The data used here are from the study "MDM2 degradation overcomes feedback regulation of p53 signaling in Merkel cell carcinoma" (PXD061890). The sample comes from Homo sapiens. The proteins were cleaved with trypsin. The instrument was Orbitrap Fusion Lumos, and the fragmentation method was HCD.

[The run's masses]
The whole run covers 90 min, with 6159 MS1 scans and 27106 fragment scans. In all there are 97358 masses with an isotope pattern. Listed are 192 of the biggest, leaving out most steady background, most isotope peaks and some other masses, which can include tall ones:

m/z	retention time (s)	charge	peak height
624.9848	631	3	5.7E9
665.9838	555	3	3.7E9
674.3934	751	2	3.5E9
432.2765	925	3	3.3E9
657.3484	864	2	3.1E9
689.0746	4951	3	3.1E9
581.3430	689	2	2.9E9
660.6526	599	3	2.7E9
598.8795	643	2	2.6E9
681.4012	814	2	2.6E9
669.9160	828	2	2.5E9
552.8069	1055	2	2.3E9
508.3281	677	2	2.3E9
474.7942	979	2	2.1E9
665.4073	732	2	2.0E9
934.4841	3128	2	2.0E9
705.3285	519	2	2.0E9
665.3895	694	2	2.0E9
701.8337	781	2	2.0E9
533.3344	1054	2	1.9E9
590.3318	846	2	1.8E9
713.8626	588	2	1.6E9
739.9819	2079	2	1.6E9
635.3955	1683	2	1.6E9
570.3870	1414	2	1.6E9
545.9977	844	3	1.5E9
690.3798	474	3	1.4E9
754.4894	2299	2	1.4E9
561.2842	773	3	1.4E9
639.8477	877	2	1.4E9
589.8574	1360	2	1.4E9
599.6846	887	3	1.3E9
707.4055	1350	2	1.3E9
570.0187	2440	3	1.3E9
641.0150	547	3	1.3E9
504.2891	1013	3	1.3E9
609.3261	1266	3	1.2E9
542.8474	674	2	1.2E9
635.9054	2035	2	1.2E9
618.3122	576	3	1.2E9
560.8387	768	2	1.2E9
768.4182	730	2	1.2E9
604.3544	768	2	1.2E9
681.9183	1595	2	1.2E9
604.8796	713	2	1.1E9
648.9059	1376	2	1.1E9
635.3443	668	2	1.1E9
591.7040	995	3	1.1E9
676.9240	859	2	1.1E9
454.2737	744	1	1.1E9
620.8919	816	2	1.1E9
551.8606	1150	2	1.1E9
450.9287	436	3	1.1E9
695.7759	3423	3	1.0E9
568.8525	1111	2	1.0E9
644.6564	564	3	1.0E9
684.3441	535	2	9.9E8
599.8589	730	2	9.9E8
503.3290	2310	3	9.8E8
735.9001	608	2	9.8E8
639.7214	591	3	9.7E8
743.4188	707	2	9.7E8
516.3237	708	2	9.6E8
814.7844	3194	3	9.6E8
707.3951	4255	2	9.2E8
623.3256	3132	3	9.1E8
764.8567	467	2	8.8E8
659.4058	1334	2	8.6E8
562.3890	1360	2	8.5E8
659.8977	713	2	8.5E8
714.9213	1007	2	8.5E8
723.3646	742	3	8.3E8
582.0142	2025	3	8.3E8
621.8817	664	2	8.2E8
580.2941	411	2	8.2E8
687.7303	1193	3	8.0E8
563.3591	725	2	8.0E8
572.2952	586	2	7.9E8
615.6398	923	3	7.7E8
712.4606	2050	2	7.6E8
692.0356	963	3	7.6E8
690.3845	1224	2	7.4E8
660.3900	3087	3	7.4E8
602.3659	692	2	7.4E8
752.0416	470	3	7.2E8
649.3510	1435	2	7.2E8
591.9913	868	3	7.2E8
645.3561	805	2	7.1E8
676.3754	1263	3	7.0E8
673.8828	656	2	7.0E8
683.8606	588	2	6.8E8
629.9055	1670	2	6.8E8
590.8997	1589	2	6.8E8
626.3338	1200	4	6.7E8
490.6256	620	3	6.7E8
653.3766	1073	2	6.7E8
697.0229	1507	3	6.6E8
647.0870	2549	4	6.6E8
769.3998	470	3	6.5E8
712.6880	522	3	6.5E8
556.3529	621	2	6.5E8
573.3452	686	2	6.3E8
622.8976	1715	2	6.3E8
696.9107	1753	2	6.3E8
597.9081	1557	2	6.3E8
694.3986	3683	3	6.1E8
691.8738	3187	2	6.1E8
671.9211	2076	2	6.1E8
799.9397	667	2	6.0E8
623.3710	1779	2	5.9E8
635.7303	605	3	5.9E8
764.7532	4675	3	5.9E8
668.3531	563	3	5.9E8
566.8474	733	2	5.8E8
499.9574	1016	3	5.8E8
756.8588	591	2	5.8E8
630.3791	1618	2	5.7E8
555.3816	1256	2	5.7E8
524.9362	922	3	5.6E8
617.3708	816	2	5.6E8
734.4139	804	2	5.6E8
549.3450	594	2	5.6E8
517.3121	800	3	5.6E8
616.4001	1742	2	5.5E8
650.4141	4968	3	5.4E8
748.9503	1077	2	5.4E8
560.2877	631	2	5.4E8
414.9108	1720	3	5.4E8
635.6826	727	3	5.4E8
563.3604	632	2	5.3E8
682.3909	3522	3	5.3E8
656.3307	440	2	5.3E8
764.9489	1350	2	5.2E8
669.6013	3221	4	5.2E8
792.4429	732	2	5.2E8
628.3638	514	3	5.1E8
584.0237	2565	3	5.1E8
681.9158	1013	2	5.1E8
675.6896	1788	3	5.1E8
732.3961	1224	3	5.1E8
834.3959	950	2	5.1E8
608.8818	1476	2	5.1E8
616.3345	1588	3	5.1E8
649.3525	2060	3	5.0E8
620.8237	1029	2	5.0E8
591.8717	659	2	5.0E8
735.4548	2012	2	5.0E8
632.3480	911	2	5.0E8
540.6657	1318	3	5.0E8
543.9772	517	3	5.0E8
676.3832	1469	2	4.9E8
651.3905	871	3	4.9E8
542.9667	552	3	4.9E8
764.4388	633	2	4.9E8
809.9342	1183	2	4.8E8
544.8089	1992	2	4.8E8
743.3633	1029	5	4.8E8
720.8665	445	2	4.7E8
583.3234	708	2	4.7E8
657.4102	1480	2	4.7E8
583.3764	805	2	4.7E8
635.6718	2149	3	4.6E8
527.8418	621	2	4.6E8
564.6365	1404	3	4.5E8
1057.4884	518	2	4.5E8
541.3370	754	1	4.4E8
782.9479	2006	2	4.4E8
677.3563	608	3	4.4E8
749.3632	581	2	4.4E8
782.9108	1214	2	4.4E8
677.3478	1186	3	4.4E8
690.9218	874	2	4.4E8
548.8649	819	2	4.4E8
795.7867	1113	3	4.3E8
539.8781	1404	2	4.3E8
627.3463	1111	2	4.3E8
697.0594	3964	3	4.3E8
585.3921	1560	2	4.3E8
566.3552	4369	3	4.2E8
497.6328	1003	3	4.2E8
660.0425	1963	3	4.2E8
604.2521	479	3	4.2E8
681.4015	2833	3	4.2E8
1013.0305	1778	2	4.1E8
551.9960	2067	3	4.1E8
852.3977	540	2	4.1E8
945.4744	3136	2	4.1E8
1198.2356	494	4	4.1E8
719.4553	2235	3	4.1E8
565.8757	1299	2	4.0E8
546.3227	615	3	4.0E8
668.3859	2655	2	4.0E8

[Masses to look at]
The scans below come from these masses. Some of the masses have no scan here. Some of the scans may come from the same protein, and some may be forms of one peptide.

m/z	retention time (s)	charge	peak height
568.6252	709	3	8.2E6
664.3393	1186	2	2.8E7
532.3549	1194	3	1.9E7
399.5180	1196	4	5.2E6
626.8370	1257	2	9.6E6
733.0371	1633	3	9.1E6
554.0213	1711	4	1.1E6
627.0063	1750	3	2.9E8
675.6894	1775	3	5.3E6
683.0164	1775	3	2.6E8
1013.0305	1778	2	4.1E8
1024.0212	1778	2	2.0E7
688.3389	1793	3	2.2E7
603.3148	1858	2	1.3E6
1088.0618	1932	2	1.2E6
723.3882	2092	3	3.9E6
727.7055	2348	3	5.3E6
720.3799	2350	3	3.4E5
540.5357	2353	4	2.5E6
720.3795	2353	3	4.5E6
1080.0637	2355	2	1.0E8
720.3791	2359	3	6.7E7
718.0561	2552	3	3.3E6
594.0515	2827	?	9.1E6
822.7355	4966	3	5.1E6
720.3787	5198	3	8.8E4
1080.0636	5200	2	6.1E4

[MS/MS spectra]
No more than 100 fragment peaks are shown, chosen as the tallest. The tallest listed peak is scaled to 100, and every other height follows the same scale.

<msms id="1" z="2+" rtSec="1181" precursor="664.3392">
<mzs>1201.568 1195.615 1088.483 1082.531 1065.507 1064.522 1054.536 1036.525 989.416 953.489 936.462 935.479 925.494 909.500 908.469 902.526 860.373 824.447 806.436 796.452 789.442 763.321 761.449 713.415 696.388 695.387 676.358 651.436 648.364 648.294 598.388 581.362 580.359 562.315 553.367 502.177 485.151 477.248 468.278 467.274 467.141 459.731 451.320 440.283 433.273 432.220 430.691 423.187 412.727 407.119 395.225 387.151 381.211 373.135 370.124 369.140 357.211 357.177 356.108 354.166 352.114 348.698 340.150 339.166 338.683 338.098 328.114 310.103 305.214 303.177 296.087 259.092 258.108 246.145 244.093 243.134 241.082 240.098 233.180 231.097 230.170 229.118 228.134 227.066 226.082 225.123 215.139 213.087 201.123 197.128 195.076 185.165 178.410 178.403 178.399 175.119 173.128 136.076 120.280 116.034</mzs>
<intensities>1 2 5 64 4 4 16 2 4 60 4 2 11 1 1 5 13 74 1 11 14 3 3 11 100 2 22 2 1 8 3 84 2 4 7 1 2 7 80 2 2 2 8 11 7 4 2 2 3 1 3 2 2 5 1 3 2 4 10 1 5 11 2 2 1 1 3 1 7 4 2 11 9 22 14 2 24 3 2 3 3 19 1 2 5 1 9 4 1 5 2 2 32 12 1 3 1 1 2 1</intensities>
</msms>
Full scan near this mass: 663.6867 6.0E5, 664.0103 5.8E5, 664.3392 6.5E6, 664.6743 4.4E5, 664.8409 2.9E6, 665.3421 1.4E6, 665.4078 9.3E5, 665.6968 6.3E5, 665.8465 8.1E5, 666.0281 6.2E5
Peak identities:
y2 +LN: 246.145
b1 +[TMTpro]-Y: 468.278
b2 +I: 581.362
b3 +D: 696.388
b4 +Q: 824.447
b5 +E: 953.489
b6 +E: 1082.531
b7 +L: 1195.615
y1-NH3: 116.034
y2-H2O: 228.134
y2-NH3: 229.118
y3-H2O: 357.177
b4-H2O: 806.436
b5-H2O: 935.479
b5-NH3: 936.462
b6-H2O: 1064.522
b6-NH3: 1065.507
a1: 440.283
a2: 553.367
a4: 796.452
a5: 925.494
a6: 1054.536
EL-CO internal: 215.139
EL-H2O internal: 225.123
EE-CO internal: 231.097
QE-H2O internal: 240.098
EE-H2O internal: 241.082
EL internal: 243.134
DQ internal: 244.093
QE internal: 258.108
EE internal: 259.092
QEE-H2O internal: 369.140
DQE internal: 373.135
QEE internal: 387.151
DQEE internal: 502.177
imm. Y: 136.076
whole tag: 305.214
Leading candidate: [TMTpro]-YIDQEELN, 0.99
Protein: Heat shock protein HSP 90-alpha (HSP90AA1, P07900) (or a close relative)

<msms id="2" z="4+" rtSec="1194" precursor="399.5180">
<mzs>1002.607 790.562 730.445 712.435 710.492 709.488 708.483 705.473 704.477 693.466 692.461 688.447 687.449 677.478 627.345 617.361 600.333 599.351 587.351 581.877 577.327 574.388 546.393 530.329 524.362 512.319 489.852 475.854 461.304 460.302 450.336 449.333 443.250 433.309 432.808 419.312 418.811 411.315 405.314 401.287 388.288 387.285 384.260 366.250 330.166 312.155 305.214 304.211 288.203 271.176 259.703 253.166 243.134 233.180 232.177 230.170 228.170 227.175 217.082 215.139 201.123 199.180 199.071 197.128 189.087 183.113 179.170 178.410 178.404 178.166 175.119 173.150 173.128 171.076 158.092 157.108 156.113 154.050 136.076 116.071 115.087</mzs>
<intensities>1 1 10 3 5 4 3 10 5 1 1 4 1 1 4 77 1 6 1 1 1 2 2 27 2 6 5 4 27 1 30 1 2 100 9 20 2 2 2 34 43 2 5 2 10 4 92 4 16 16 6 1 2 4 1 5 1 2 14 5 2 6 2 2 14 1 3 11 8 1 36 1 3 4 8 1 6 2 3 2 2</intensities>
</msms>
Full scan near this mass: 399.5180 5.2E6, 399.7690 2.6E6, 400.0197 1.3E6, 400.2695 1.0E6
Peak identities:
y1 +R: 175.119
y2 +L: 288.203
y3 +L: 401.287
y4 +E: 530.329
y5 +S: 617.361
y6 +L: 730.445
y7^2 +K[TMTpro]: 581.877
b1 +[TMTpro]-K: 433.309
b3^2 +K[TMTpro]L: 489.852
y1-H2O: 157.108
y1-NH3: 158.092
y2-NH3: 271.176
y3-NH3: 384.260
y4-H2O: 512.319
y5-H2O: 599.351
y5-NH3: 600.333
y6-H2O: 712.435
b4-H2O^2: 524.362
a1: 405.314
LS-CO internal: 173.128
LS-H2O internal: 183.113
SE-CO internal: 189.087
SE-H2O internal: 199.071
LL-CO internal: 199.180
LS internal: 201.123
EL-CO internal: 215.139
SE internal: 217.082
LL internal: 227.175
EL internal: 243.134
LSE-H2O internal: 312.155
LSE internal: 330.166
LSEL internal: 443.250
K[TMTpro]L internal: 546.393
whole tag: 305.214
Leading candidate: [TMTpro]-KK[TMTpro]LSELLR, 0.90; else K[TMTpro]K[TMTpro]LSELLR, 0.05
Same sequence; the site is what is uncertain.
Protein: Heat shock protein HSP 90-alpha (HSP90AA1, P07900)

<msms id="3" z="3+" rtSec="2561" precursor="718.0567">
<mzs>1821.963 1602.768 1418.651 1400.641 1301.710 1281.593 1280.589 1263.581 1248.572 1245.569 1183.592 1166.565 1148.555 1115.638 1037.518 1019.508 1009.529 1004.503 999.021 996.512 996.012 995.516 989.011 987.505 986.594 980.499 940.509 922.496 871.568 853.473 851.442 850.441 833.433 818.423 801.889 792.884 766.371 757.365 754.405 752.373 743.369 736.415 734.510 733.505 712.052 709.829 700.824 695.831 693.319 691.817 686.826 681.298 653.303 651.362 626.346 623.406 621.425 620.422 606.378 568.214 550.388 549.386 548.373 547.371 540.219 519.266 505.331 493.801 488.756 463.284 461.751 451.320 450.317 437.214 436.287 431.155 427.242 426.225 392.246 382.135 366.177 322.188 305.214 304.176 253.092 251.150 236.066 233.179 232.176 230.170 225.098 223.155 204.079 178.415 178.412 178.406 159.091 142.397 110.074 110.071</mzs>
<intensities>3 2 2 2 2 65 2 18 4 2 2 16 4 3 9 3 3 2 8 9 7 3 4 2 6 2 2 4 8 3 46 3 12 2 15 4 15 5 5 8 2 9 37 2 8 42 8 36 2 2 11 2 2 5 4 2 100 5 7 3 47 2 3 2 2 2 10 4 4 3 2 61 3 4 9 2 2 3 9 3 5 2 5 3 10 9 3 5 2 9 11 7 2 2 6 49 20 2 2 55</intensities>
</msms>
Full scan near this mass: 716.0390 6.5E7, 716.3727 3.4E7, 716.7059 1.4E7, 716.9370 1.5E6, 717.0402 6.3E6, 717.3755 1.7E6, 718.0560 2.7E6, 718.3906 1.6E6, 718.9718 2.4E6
Peak identities: no assignments
Leading candidate: none found

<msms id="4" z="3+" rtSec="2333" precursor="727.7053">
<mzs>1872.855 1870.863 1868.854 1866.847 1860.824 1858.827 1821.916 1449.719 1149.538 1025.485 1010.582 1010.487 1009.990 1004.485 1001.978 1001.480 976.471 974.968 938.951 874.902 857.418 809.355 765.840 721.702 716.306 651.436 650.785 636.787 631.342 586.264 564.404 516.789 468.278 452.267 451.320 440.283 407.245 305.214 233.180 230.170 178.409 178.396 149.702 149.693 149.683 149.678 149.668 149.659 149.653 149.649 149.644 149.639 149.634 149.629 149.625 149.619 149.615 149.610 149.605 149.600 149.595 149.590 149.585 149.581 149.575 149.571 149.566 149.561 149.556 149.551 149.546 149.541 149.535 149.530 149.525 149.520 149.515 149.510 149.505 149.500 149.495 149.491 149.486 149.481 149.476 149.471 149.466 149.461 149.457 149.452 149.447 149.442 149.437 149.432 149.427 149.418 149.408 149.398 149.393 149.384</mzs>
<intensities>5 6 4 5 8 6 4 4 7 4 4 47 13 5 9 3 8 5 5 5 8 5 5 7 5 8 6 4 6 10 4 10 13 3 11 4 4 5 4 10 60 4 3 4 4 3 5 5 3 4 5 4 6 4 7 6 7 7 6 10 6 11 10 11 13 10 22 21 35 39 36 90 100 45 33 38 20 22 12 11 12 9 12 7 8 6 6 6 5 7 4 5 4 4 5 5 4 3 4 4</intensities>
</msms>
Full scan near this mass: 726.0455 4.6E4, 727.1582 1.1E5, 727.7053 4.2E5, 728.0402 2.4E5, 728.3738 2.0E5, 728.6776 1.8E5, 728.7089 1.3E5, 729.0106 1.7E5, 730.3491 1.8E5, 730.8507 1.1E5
Peak identities:
y1 +K[TMTpro]: 451.320
y2 +L: 564.404
y3 +S: 651.436
y6^2 +E[Cation:Na]MV: 516.789
y11: 1449.719
y13^2 +YT: 857.418
b1 +[TMTpro]-Y: 468.278
b2 +Y: 631.342
b8: 1149.538
a1: 440.283
p-H2O^3: 721.702
whole tag: 305.214
Leading candidate: [TMTpro]-YYTSASGDEMVSLK[TMTpro] and a sodium ion in place of a proton (+21.982 Da), position not fixed by the fragments, 0.40
Protein: Heat shock protein HSP 90-alpha (HSP90AA1, P07900), if the peptide is right

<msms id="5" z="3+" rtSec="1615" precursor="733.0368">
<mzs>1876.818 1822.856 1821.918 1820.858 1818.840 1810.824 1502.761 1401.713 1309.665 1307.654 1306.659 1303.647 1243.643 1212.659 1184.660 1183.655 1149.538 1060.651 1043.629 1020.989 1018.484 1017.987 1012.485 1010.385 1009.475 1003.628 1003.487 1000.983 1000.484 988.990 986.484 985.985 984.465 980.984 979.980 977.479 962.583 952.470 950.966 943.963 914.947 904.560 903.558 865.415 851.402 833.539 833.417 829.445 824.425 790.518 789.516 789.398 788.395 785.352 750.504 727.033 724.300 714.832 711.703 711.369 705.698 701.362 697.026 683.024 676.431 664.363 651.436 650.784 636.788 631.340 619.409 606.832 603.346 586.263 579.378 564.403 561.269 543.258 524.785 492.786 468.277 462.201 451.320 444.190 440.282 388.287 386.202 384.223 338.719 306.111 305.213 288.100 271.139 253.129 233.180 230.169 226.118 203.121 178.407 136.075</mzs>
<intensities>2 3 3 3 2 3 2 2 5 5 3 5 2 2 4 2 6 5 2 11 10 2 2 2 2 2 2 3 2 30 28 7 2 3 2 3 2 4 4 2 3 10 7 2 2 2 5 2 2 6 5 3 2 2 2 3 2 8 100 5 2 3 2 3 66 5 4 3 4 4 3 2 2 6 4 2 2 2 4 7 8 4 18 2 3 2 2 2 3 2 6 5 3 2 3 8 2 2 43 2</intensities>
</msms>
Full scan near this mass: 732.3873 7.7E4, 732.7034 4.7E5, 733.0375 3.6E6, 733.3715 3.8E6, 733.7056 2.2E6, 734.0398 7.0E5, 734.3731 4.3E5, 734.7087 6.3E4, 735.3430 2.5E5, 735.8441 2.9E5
Peak identities:
y1 +K[TMTpro]: 451.320
y2 +L: 564.403
y3 +S: 651.436
y4 +V: 750.504
y6^2 +E[Cation:Na]M[Oxidation]: 524.785
y9 +SGD: 1307.654
y13^2: 865.415
b1 +[TMTpro]-Y: 468.277
b2 +Y: 631.340
b8: 1149.538
y5-CH4SO: 833.539
y6-CH4SO^2: 492.786
y9-CH4SO: 1243.643
y11-CH4SO: 1401.713
y12-CH4SO: 1502.761
y13-CH4SO^2: 833.417
a1: 440.282
a2: 603.346
p-CH4SO^3: 711.703
p-H2O^3: 727.033
imm. Y: 136.075
whole tag: 305.213
Leading candidate: [TMTpro]-YYTSASGDEM[Oxidation]VSLK[TMTpro] plus a sodium ion in place of a proton (+21.982 Da), site not determined, 0.40
Protein: Heat shock protein HSP 90-alpha (HSP90AA1, P07900), if the peptide is right

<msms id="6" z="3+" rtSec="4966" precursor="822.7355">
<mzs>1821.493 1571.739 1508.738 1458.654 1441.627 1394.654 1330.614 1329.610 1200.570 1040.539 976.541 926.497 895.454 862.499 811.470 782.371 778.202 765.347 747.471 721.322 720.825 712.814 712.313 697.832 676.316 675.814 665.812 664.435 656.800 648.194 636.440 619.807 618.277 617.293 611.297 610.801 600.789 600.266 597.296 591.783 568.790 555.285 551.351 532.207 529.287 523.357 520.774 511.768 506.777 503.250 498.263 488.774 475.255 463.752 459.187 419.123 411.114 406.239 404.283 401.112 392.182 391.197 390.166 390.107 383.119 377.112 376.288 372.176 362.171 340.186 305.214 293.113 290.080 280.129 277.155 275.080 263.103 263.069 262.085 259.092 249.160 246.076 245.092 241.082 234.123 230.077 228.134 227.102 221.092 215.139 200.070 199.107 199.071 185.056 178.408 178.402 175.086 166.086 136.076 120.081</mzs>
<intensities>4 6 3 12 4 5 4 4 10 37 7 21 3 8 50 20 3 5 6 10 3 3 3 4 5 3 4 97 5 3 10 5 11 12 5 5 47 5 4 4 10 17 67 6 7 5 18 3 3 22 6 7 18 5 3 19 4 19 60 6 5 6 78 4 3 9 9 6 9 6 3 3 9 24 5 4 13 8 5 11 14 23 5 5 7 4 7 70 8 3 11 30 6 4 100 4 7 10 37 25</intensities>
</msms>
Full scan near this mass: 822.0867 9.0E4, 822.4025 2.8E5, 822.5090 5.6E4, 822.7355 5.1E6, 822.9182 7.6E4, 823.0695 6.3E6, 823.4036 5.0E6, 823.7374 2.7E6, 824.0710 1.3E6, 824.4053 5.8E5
Peak identities:
y1 +F: 166.086
y2 +N: 280.129
y6: 782.371
y7 +I: 895.454
b1 +[TMTpro]-V: 404.283
b2 +F: 551.351
b3 +I: 664.435
b4 +M[Oxidation]: 811.470
b5 +D: 926.497
b6 +N: 1040.539
b7 +C[Carbamidomethyl]: 1200.570
b8 +E: 1329.610
b9 +E: 1458.654
b10 +L: 1571.739
y2-NH3: 263.103
y6-NH3: 765.347
b4-CH4SO: 747.471
b5-CH4SO: 862.499
b6-CH4SO: 976.541
b9-CH4SO: 1394.654
b9-NH3: 1441.627
a1: 376.288
a2: 523.357
a3: 636.440
IPE internal: 340.186
EEL internal: 372.176
M[Oxidation]DN internal: 377.112
DNC[Carbamidomethyl] internal: 390.107
PEY internal: 390.166
YLN internal: 391.197
C[Carbamidomethyl]EE-H2O internal: 401.112
C[Carbamidomethyl]EE internal: 419.123
IPEY internal: 503.250
C[Carbamidomethyl]EEL internal: 532.207
PEYLN internal: 617.293
imm. F: 120.081
imm. Y: 136.076
whole tag: 305.214
b8+i: 1330.614
Leading candidate: [TMTpro]-VFIM[Oxidation]DNC[Carbamidomethyl]EELIPEYLNF, 0.99
Protein: Heat shock protein HSP 90-alpha (HSP90AA1, P07900)

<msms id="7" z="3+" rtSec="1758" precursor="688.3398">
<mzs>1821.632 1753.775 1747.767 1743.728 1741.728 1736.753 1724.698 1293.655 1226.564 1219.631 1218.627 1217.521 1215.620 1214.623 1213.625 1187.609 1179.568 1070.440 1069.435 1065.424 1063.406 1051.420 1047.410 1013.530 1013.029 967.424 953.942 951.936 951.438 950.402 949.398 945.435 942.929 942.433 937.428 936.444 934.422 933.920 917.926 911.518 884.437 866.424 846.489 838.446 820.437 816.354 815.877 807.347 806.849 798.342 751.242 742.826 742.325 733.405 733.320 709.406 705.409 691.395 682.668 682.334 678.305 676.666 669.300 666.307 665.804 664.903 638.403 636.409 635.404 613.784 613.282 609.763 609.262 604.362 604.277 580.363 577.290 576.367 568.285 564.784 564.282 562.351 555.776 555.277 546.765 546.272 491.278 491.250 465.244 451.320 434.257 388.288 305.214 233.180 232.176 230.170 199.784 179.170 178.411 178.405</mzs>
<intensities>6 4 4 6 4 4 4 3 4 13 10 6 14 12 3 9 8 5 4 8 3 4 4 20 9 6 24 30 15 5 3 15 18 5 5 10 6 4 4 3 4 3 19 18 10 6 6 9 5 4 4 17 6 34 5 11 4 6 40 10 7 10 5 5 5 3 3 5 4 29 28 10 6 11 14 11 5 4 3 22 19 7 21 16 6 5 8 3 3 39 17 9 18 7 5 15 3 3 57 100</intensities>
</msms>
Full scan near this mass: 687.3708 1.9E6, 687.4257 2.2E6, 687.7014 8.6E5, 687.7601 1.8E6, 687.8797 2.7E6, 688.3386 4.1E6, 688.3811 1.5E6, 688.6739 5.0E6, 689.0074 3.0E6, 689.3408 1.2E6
Peak identities:
y1 +K[TMTpro]: 451.320
y2 +E: 580.363
y3 +E: 709.406
y4 +E: 838.446
y7 +PE[Cation:Ca]D: 1217.521
y7^2: 609.262
y8^2 +L: 665.804
b1 +[TMTpro]-E: 434.257
b2 +G: 491.278
b3 +L: 604.362
b4 +E: 733.405
b5 +L: 846.489
y2-H2O: 562.351
y3-H2O: 691.395
y4-H2O: 820.437
y5-NH3: 936.444
a3: 576.367
a4: 705.409
p-H2O^3: 682.334
p-NH3^3: 682.668
whole tag: 305.214
y8^2+i: 666.307
Leading candidate: [TMTpro]-EGLELPEDEEEK[TMTpro] plus a calcium ion in place of two protons (+37.947 Da), site not determined, 0.90
Protein: Heat shock protein HSP 90-alpha (HSP90AA1, P07900) (or a close relative)

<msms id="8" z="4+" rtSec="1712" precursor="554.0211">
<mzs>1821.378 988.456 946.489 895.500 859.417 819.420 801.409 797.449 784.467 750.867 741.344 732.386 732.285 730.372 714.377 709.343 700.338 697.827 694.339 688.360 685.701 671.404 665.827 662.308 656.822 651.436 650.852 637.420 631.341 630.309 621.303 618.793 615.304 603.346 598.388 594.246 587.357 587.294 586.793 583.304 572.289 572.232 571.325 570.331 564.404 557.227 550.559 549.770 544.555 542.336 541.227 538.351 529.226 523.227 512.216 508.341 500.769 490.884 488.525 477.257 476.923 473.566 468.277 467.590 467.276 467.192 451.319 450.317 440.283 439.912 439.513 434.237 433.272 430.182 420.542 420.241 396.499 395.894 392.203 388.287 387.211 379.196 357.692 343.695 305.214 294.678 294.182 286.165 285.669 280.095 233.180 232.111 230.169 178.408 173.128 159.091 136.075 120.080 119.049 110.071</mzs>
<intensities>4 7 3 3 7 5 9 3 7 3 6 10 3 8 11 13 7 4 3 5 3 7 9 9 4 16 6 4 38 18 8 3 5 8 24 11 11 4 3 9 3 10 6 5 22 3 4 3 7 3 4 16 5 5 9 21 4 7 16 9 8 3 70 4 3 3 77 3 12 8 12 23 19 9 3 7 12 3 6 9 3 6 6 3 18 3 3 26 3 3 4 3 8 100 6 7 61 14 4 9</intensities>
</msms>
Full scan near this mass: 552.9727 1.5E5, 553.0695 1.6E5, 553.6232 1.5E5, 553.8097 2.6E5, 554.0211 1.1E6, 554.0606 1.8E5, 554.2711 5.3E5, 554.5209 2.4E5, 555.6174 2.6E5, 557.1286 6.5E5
Peak identities:
y1 +K[TMTpro]: 451.319
y2 +L: 564.404
y3 +S: 651.436
y8^2: 618.793
y9^2 +S: 662.308
y10^2 +A: 697.827
y11^2 +S: 741.344
b1 +[TMTpro]-Y: 468.277
b2 +Y: 631.341
b3 +T: 732.386
b4 +S: 819.420
y8-CH4SO^2: 586.793
y9-CH4SO^2: 630.309
y10-CH4SO^2: 665.827
y11-CH4SO^2: 709.343
b3-H2O: 714.377
b4-H2O: 801.409
a1: 440.283
a2: 603.346
p-NH3^4: 549.770
imm. Y: 136.075
whole tag: 305.214
y8-CH4SO^2+i: 587.294
Leading candidate: [TMTpro]-YYTSASGDEM[Oxidation]VSLK[TMTpro] with a calcium ion in place of two protons (+37.947 Da) (unlocalised), 0.90
Protein: Heat shock protein HSP 90-alpha (HSP90AA1, P07900)

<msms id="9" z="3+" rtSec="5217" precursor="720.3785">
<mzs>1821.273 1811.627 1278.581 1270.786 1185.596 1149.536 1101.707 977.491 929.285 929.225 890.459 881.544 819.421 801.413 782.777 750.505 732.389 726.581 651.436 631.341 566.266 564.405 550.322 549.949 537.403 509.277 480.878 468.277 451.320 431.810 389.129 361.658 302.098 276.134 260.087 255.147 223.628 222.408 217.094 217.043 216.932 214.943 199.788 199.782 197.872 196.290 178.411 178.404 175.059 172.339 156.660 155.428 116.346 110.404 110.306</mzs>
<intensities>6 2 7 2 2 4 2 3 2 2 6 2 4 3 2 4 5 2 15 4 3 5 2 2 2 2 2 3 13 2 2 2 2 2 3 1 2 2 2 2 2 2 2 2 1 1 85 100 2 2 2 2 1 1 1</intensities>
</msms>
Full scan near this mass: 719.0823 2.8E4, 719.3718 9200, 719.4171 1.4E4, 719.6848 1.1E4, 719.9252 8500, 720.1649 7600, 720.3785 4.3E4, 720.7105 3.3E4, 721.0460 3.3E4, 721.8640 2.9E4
Relative to scan 8, the neutral mass is about 53.94 Da lighter. The peaks in common include scan 8's b1, b2, b3, b4, y1, y2 and y3.
Peak identities:
y1 +K[TMTpro]: 451.320
y2 +L: 564.405
y3 +S: 651.436
y4 +V: 750.505
y5 +M: 881.544
b1 +[TMTpro]-Y: 468.277
b2 +Y: 631.341
b3 +T: 732.389
b4 +S: 819.421
b5 +A: 890.459
b6 +S: 977.491
b8 +GD: 1149.536
b9 +E: 1278.581
b4-H2O: 801.413
SGD internal: 260.087
GDE internal: 302.098
SGDE internal: 389.129
Leading candidate: [TMTpro]-YYTSASGDEMVSLK[TMTpro], 0.99
Protein: Heat shock protein HSP 90-alpha (HSP90AA1, P07900)

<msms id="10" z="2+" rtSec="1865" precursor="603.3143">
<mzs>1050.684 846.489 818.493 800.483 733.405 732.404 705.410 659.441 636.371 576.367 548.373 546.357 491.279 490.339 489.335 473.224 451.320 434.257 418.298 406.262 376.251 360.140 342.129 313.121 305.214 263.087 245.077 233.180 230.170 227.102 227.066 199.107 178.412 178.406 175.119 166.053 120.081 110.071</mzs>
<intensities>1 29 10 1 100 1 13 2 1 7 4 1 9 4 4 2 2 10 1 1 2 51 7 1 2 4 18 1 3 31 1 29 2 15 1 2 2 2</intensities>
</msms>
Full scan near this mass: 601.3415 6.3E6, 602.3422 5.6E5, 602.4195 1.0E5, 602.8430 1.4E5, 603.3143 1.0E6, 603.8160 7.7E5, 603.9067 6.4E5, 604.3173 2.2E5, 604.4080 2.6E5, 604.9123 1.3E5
Against scan 7, the neutral mass is about 857.38 Da lighter. Recurring here: that scan's b1, b2, b4 and b5. Moved by the same mass: scan 7's y7 to 360.140 (y3 here).
Peak identities:
y2 +ED: 263.087
y3 +P: 360.140
y4 +L: 473.224
b1 +[TMTpro]-E: 434.257
b2 +G: 491.279
b4 +LE: 733.405
b5 +L: 846.489
y2-H2O: 245.077
y3-H2O: 342.129
a1: 406.262
a3: 576.367
a4: 705.410
a5: 818.493
PE-CO internal: 199.107
PE internal: 227.102
whole tag: 305.214
Leading candidate: [TMTpro]-EGLELPED, 0.99
Protein: Heat shock protein HSP 90-alpha (HSP90AA1, P07900) (or a close relative)

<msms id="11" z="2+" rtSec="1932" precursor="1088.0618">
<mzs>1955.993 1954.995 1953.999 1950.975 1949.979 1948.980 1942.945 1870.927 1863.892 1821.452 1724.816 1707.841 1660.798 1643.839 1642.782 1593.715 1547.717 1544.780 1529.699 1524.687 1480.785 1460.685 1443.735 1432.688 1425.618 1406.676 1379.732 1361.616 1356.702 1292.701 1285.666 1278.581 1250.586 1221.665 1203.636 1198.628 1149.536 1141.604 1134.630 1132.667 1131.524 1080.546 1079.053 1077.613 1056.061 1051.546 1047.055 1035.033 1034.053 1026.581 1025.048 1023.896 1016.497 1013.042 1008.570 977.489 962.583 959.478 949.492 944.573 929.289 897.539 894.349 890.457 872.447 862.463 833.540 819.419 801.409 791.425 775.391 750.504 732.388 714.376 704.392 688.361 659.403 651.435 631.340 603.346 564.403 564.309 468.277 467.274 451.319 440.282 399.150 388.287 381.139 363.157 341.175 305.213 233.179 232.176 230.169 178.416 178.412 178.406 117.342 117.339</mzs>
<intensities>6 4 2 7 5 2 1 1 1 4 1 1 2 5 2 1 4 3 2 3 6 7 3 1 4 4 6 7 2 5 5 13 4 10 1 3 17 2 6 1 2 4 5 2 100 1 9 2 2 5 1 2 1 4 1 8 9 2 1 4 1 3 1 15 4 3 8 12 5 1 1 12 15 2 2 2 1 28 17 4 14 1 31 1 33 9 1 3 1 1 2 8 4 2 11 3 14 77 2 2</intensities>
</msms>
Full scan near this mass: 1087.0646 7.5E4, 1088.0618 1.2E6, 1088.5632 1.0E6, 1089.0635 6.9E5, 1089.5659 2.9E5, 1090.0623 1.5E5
Relative to scan 9, the neutral mass is about 16.00 Da heavier. Shared peaks include scan 9's b5, b6, b8, b9, y1, y2, y3 and y4. Moved by the same mass: that scan's y5 to 897.539.
Peak identities:
y1 +K[TMTpro]: 451.319
y2 +L: 564.403
y3 +S: 651.435
y4 +V: 750.504
y5 +M[Oxidation]: 897.539
y6 +E: 1026.581
y7 +D: 1141.604
y8 +G: 1198.628
y9 +S: 1285.666
y10 +A: 1356.702
y11 +S: 1443.735
y12 +T: 1544.780
y13 +Y: 1707.841
b1 +[TMTpro]-Y: 468.277
b2 +Y: 631.340
b3 +T: 732.388
b4 +S: 819.419
b5 +A: 890.457
b6 +S: 977.489
b8 +GD: 1149.536
b9 +E: 1278.581
b10 +M[Oxidation]: 1425.618
b11 +V: 1524.687
y5-CH4SO: 833.540
y6-CH4SO: 962.583
y6-H2O: 1008.570
y7-CH4SO: 1077.613
y8-CH4SO: 1134.630
y9-CH4SO: 1221.665
y10-CH4SO: 1292.701
y11-CH4SO: 1379.732
y12-CH4SO: 1480.785
y13-CH4SO: 1643.839
b3-H2O: 714.376
b4-H2O: 801.409
b5-H2O: 872.447
b6-H2O: 959.478
b7-H2O: 1016.497
b8-H2O: 1131.524
b10-CH4SO: 1361.616
b11-CH4SO: 1460.685
b12-CH4SO: 1547.717
b12-H2O: 1593.715
b13-CH4SO: 1660.798
a1: 440.282
a2: 603.346
a3: 704.392
a4: 791.425
a5: 862.463
a6: 949.492
a9: 1250.586
p-CH4SO^2: 1056.061
p-H2O^2: 1079.053
whole tag: 305.213
Leading candidate: [TMTpro]-YYTSASGDEM[Oxidation]VSLK[TMTpro], 0.99
Protein: Heat shock protein HSP 90-alpha (HSP90AA1, P07900)

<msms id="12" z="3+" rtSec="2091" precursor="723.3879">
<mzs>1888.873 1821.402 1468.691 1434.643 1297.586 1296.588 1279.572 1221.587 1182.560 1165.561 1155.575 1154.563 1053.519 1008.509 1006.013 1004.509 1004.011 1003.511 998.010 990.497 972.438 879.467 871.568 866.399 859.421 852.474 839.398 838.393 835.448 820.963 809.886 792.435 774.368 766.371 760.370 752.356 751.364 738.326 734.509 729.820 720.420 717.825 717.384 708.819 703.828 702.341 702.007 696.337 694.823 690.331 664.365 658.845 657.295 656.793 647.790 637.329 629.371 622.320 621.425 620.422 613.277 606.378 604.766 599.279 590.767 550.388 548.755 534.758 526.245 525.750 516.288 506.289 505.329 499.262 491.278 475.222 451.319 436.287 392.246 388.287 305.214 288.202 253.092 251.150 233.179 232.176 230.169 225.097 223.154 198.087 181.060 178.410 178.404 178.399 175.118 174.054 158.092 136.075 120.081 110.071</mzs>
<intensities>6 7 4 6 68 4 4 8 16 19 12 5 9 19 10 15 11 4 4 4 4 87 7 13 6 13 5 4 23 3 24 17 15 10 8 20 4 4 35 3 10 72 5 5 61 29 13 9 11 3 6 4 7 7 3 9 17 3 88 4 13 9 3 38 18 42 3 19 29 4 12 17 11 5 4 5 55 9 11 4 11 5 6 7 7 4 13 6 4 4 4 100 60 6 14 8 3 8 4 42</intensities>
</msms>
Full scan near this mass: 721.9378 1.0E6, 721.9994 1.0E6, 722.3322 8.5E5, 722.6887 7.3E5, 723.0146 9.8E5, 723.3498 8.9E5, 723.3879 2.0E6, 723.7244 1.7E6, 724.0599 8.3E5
Peak identities:
y1 +K[TMTpro]: 451.319
y2 +V: 550.388
y3 +A: 621.425
y4 +L: 734.509
y5 +H: 871.568
y5^2: 436.287
b1 +[TMTpro]-S: 392.246
b2 +L: 505.329
b3 +T: 606.378
b4 +N: 720.420
b5 +D: 835.448
b6 +W[Dioxidation]: 1053.519
b7 +E: 1182.560
b8 +D: 1297.586
b9 +H: 1434.643
b9^2: 717.825
b10^2 +L: 774.368
b11^2 +A: 809.886
b12^2 +V: 859.421
y8-NH3^2: 658.845
b8-H2O: 1279.572
b9-H2O^2: 708.819
a7: 1154.563
p-H2O^3: 717.384
imm. H: 110.071
whole tag: 305.214
Leading candidate: [TMTpro]-SLTNDW[Dioxidation]EDHLAVK[TMTpro], 0.90
Protein: Heat shock protein HSP 90-alpha (HSP90AA1, P07900) (or a close relative)

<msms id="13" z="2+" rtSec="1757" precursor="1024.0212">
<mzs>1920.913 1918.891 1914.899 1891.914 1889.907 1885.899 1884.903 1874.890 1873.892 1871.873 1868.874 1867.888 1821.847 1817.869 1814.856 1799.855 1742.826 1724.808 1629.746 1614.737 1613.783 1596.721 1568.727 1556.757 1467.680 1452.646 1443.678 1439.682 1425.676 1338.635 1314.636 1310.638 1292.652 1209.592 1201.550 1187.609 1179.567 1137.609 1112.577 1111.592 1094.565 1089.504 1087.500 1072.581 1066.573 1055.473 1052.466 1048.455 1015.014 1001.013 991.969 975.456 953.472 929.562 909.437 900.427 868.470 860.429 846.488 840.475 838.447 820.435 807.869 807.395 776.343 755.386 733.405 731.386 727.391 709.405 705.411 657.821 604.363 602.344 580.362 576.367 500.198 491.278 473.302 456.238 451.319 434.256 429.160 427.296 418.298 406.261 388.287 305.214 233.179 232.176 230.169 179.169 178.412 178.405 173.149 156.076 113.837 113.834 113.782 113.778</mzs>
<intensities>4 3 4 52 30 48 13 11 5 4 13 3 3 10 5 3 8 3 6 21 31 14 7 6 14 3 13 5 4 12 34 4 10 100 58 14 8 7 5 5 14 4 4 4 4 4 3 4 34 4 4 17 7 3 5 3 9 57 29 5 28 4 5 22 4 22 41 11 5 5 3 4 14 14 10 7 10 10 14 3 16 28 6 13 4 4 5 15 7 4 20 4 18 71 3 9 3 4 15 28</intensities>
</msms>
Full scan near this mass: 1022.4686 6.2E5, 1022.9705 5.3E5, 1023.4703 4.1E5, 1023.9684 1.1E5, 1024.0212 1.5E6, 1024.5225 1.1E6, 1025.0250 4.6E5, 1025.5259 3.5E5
Relative to scan 7, this peptide measures about 15.97 Da lighter. Shared peaks include that scan's b2, b3, b4, b5, y1, y2, y3 and y4. Moved by the same mass, divided by the ion's charge: scan 7's y7 to 1201.550, y8^2 to 657.821.
Peak identities:
y1 +K[TMTpro]: 451.319
y2 +E: 580.362
y3 +E: 709.405
y4 +E: 838.447
y5 +D[Cation:Na]: 975.456
y7 +PE: 1201.550
y8 +L: 1314.636
y8^2: 657.821
y9 +E: 1443.678
y10 +L: 1556.757
y11 +G: 1613.783
y11^2: 807.395
b1 +[TMTpro]-E: 434.256
b2 +G: 491.278
b3 +L: 604.363
b4 +E: 733.405
b5 +L: 846.488
b7 +PE: 1072.581
b8 +D[Cation:Na]: 1209.592
b9 +E: 1338.635
b10 +E: 1467.680
b11 +E: 1596.721
y4-H2O: 820.435
y9-H2O: 1425.676
a1: 406.261
a3: 576.367
a4: 705.411
a9: 1310.638
a10: 1439.682
a11: 1568.727
p-H2O^2: 1015.014
whole tag: 305.214
Leading candidate: [TMTpro]-EGLELPEDEEEK[TMTpro] and a sodium ion in place of a proton (+21.982 Da), position not fixed by the fragments, 0.90
Protein: Heat shock protein HSP 90-alpha (HSP90AA1, P07900) (or a close relative)

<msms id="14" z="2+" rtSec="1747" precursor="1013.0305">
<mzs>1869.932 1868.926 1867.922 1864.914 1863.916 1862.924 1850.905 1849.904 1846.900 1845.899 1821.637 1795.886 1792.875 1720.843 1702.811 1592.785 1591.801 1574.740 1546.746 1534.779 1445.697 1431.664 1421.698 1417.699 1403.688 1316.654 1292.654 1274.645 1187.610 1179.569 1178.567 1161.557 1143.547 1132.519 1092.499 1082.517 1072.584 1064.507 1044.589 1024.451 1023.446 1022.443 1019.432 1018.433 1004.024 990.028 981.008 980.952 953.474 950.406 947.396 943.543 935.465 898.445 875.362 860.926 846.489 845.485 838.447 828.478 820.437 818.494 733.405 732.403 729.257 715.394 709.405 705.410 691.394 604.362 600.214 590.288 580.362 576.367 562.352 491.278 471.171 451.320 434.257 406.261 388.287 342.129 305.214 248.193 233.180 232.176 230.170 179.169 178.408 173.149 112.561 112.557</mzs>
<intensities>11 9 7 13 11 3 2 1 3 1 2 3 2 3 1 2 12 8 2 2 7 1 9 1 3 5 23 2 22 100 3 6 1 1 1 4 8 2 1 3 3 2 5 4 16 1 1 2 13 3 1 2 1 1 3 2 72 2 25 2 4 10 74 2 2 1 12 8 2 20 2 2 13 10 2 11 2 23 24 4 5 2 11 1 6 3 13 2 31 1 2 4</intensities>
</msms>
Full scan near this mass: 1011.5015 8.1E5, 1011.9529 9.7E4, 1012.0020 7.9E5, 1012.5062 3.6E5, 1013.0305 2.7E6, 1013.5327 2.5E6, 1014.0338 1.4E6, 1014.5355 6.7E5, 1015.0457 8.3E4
Compared with scan 13, this peptide measures about 21.98 Da lighter. Recurring here: that scan's b3, b4, b5, b7, y1, y2, y3 and y4. Moved by the same mass: scan 13's b8 to 1187.610, b9 to 1316.654, b10 to 1445.697, b11 to 1574.740, y5 to 953.474.
Peak identities:
y1 +K[TMTpro]: 451.320
y2 +E: 580.362
y3 +E: 709.405
y4 +E: 838.447
y5 +D: 953.474
y6 +E: 1082.517
y7 +P: 1179.569
y7^2: 590.288
y8 +L: 1292.654
y9 +E: 1421.698
y10 +L: 1534.779
y11 +G: 1591.801
b1 +[TMTpro]-E: 434.257
b2 +G: 491.278
b3 +L: 604.362
b4 +E: 733.405
b5 +L: 846.489
b6 +P: 943.543
b7 +E: 1072.584
b8 +D: 1187.610
b9 +E: 1316.654
b10 +E: 1445.697
b11 +E: 1574.740
y2-H2O: 562.352
y3-H2O: 691.394
y4-H2O: 820.437
y5-H2O: 935.465
y6-H2O: 1064.507
y7-H2O: 1161.557
y8-H2O: 1274.645
y9-H2O: 1403.688
b4-H2O: 715.394
b5-H2O: 828.478
a1: 406.261
a3: 576.367
a4: 705.410
a5: 818.494
a7: 1044.589
a10: 1417.699
a11: 1546.746
p-H2O^2: 1004.024
PED internal: 342.129
PEDE internal: 471.171
PEDEE internal: 600.214
PEDEEE internal: 729.257
whole tag: 305.214
Leading candidate: [TMTpro]-EGLELPEDEEEK[TMTpro], 0.99
Protein: Heat shock protein HSP 90-alpha (HSP90AA1, P07900) (or a close relative)

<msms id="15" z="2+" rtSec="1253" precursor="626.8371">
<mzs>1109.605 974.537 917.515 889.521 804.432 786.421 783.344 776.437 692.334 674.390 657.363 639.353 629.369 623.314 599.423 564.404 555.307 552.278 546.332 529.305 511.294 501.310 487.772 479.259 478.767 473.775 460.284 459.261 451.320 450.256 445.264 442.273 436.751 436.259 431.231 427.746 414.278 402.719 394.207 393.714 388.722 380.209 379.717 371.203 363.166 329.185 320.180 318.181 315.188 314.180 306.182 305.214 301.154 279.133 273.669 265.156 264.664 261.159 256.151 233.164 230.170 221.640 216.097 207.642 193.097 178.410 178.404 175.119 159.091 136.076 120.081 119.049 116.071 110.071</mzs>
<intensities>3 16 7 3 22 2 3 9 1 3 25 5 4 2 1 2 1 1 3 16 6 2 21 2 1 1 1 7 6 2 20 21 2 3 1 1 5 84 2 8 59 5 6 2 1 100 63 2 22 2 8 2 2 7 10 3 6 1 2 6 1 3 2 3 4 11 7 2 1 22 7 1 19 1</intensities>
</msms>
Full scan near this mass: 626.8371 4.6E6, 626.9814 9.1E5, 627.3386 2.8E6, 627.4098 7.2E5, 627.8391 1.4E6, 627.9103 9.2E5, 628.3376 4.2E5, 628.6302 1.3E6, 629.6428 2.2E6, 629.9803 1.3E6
Peak identities:
y1 +P: 116.071
y2 +Y: 279.133
b1 +[TMTpro]-H: 442.273
b2 +S: 529.305
b3 +Q: 657.363
b4 +F: 804.432
b4^2: 402.719
b5 +I: 917.515
b5^2: 459.261
b6 +G: 974.537
b6^2: 487.772
y4-H2O: 431.231
b2-H2O: 511.294
b3-H2O: 639.353
b4-H2O: 786.421
b4-H2O^2: 393.714
b4-NH3^2: 394.207
b5-H2O^2: 450.256
b6-H2O^2: 478.767
b6-NH3^2: 479.259
a1: 414.278
a2: 501.310
a3: 629.369
a4: 776.437
a5: 889.521
SQ internal: 216.097
FI-CO internal: 233.164
FI internal: 261.159
FIG internal: 318.181
SQF internal: 363.166
imm. H: 110.071
imm. F: 120.081
imm. Y: 136.076
whole tag: 305.214
Leading candidate: [TMTpro]-HSQFIGYP, 0.50; else [TMTpro]-HSQFLGYP, 0.50
Leucine and isoleucine cannot be told apart here.
Protein: Heat shock protein HSP 90-alpha (HSP90AA1, P07900) (or a close relative)

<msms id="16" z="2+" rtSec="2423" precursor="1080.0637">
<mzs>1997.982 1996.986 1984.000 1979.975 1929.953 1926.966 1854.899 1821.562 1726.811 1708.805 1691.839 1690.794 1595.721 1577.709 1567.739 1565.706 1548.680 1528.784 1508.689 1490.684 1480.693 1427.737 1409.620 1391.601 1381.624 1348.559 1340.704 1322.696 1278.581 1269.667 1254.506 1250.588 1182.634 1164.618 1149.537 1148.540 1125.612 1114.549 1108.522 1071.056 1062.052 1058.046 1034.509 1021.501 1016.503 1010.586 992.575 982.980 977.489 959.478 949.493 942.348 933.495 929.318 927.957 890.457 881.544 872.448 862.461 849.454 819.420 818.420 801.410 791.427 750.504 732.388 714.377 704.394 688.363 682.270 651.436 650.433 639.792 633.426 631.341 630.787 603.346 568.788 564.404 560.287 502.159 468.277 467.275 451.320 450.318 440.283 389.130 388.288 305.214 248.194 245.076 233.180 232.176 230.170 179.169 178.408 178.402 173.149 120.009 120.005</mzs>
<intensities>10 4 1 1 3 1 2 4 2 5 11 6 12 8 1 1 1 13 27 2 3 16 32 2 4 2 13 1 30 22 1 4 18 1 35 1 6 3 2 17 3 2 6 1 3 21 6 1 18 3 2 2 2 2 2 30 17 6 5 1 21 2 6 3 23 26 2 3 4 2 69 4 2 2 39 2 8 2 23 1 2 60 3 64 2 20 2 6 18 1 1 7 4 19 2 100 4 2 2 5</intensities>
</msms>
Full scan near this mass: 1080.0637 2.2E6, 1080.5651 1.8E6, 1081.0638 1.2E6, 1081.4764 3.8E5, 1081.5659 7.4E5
Same neutral mass as scan 9, in a different charge state, but 47 min earlier. Recurring here: that scan's b6, b8, b9, y1, y2, y3, y4 and y5.
Peak identities:
y1 +K[TMTpro]: 451.320
y2 +L: 564.404
y3 +S: 651.436
y4 +V: 750.504
y5 +M: 881.544
y6 +E: 1010.586
y7 +D: 1125.612
y8 +G: 1182.634
y9 +S: 1269.667
y10 +A: 1340.704
y11 +S: 1427.737
y11^2: 714.377
y12 +T: 1528.784
y13 +Y: 1691.839
b1 +[TMTpro]-Y: 468.277
b2 +Y: 631.341
b3 +T: 732.388
b4 +S: 819.420
b5 +A: 890.457
b6 +S: 977.489
b7 +G: 1034.509
b8 +D: 1149.537
b9 +E: 1278.581
b10 +M: 1409.620
b11 +V: 1508.689
b12 +S: 1595.721
b13 +L: 1708.805
y3-H2O: 633.426
y6-H2O: 992.575
y8-H2O: 1164.618
y10-H2O: 1322.696
b4-H2O: 801.410
b5-H2O: 872.448
b6-H2O: 959.478
b7-H2O: 1016.503
b10-H2O: 1391.601
b11-H2O: 1490.684
b12-H2O: 1577.709
b13-H2O: 1690.794
a1: 440.283
a2: 603.346
a3: 704.394
a4: 791.427
a5: 862.461
a6: 949.493
a9: 1250.588
a10: 1381.624
a11: 1480.693
p-H2O^2: 1071.056
DE internal: 245.076
SGDE internal: 389.130
whole tag: 305.214
Leading candidate: [TMTpro]-YYTSASGDEMVSLK[TMTpro], 0.99
Protein: Heat shock protein HSP 90-alpha (HSP90AA1, P07900)

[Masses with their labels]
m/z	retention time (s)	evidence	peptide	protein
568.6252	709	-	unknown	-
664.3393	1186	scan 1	[TMTpro]-YIDQEELN	HSP90AA1 (or a close relative)
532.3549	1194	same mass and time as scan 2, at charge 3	[TMTpro]-KK[TMTpro]LSELLR (site uncertain)	HSP90AA1
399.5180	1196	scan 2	[TMTpro]-KK[TMTpro]LSELLR (site uncertain)	HSP90AA1
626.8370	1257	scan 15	[TMTpro]-HSQFIGYP (I or L uncertain)	HSP90AA1 (or a close relative)
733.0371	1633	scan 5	[TMTpro]-YYTSASGDEM[Oxidation]VSLK[TMTpro] and a sodium ion in place of a proton (+21.982 Da), position not fixed by the fragments (only a guess)	HSP90AA1, if the peptide is right
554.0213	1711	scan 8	[TMTpro]-YYTSASGDEM[Oxidation]VSLK[TMTpro] with a calcium ion in place of two protons (+37.947 Da); the site is not settled	HSP90AA1
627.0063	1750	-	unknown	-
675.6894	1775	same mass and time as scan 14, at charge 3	[TMTpro]-EGLELPEDEEEK[TMTpro]	HSP90AA1 (or a close relative)
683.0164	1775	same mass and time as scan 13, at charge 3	[TMTpro]-EGLELPEDEEEK[TMTpro], carrying a sodium ion in place of a proton (+21.982 Da) at an undetermined site	HSP90AA1 (or a close relative)
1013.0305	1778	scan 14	[TMTpro]-EGLELPEDEEEK[TMTpro]	HSP90AA1 (or a close relative)
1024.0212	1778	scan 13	[TMTpro]-EGLELPEDEEEK[TMTpro] with a sodium ion in place of a proton (+21.982 Da) (unlocalised)	HSP90AA1 (or a close relative)
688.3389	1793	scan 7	[TMTpro]-EGLELPEDEEEK[TMTpro] with a calcium ion in place of two protons (+37.947 Da); the site is not settled	HSP90AA1 (or a close relative)
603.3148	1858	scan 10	[TMTpro]-EGLELPED	HSP90AA1 (or a close relative)
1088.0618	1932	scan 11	[TMTpro]-YYTSASGDEM[Oxidation]VSLK[TMTpro]	HSP90AA1
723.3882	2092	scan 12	[TMTpro]-SLTNDW[Dioxidation]EDHLAVK[TMTpro]	HSP90AA1 (or a close relative)
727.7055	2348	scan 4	[TMTpro]-YYTSASGDEMVSLK[TMTpro] with a sodium ion in place of a proton (+21.982 Da); the site is not settled (only a guess)	HSP90AA1, if the peptide is right
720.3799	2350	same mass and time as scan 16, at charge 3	[TMTpro]-YYTSASGDEMVSLK[TMTpro]	HSP90AA1
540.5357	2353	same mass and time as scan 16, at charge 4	[TMTpro]-YYTSASGDEMVSLK[TMTpro]	HSP90AA1
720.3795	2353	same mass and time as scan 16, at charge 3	[TMTpro]-YYTSASGDEMVSLK[TMTpro]	HSP90AA1
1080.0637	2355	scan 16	[TMTpro]-YYTSASGDEMVSLK[TMTpro]	HSP90AA1
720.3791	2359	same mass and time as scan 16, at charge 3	[TMTpro]-YYTSASGDEMVSLK[TMTpro]	HSP90AA1
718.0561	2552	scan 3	unknown	-
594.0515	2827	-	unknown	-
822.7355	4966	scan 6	[TMTpro]-VFIM[Oxidation]DNC[Carbamidomethyl]EELIPEYLNF	HSP90AA1
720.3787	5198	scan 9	[TMTpro]-YYTSASGDEMVSLK[TMTpro]	HSP90AA1
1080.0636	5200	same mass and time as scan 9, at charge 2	[TMTpro]-YYTSASGDEMVSLK[TMTpro]	HSP90AA1

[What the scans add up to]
- Scans 1, 2, 6, 7, 8, 9, 10, 11, 12, 13, 14, 15 and 16: 8 peptides of Heat shock protein HSP 90-alpha (HSP90AA1, P07900). These scans cover residues 210-217, 284-291, 315-327, 368-384, 457-478 and 547-558 of its 732 residues. 5 of the peptides could also come from a close relative. Scans 4 and 5 may belong here too.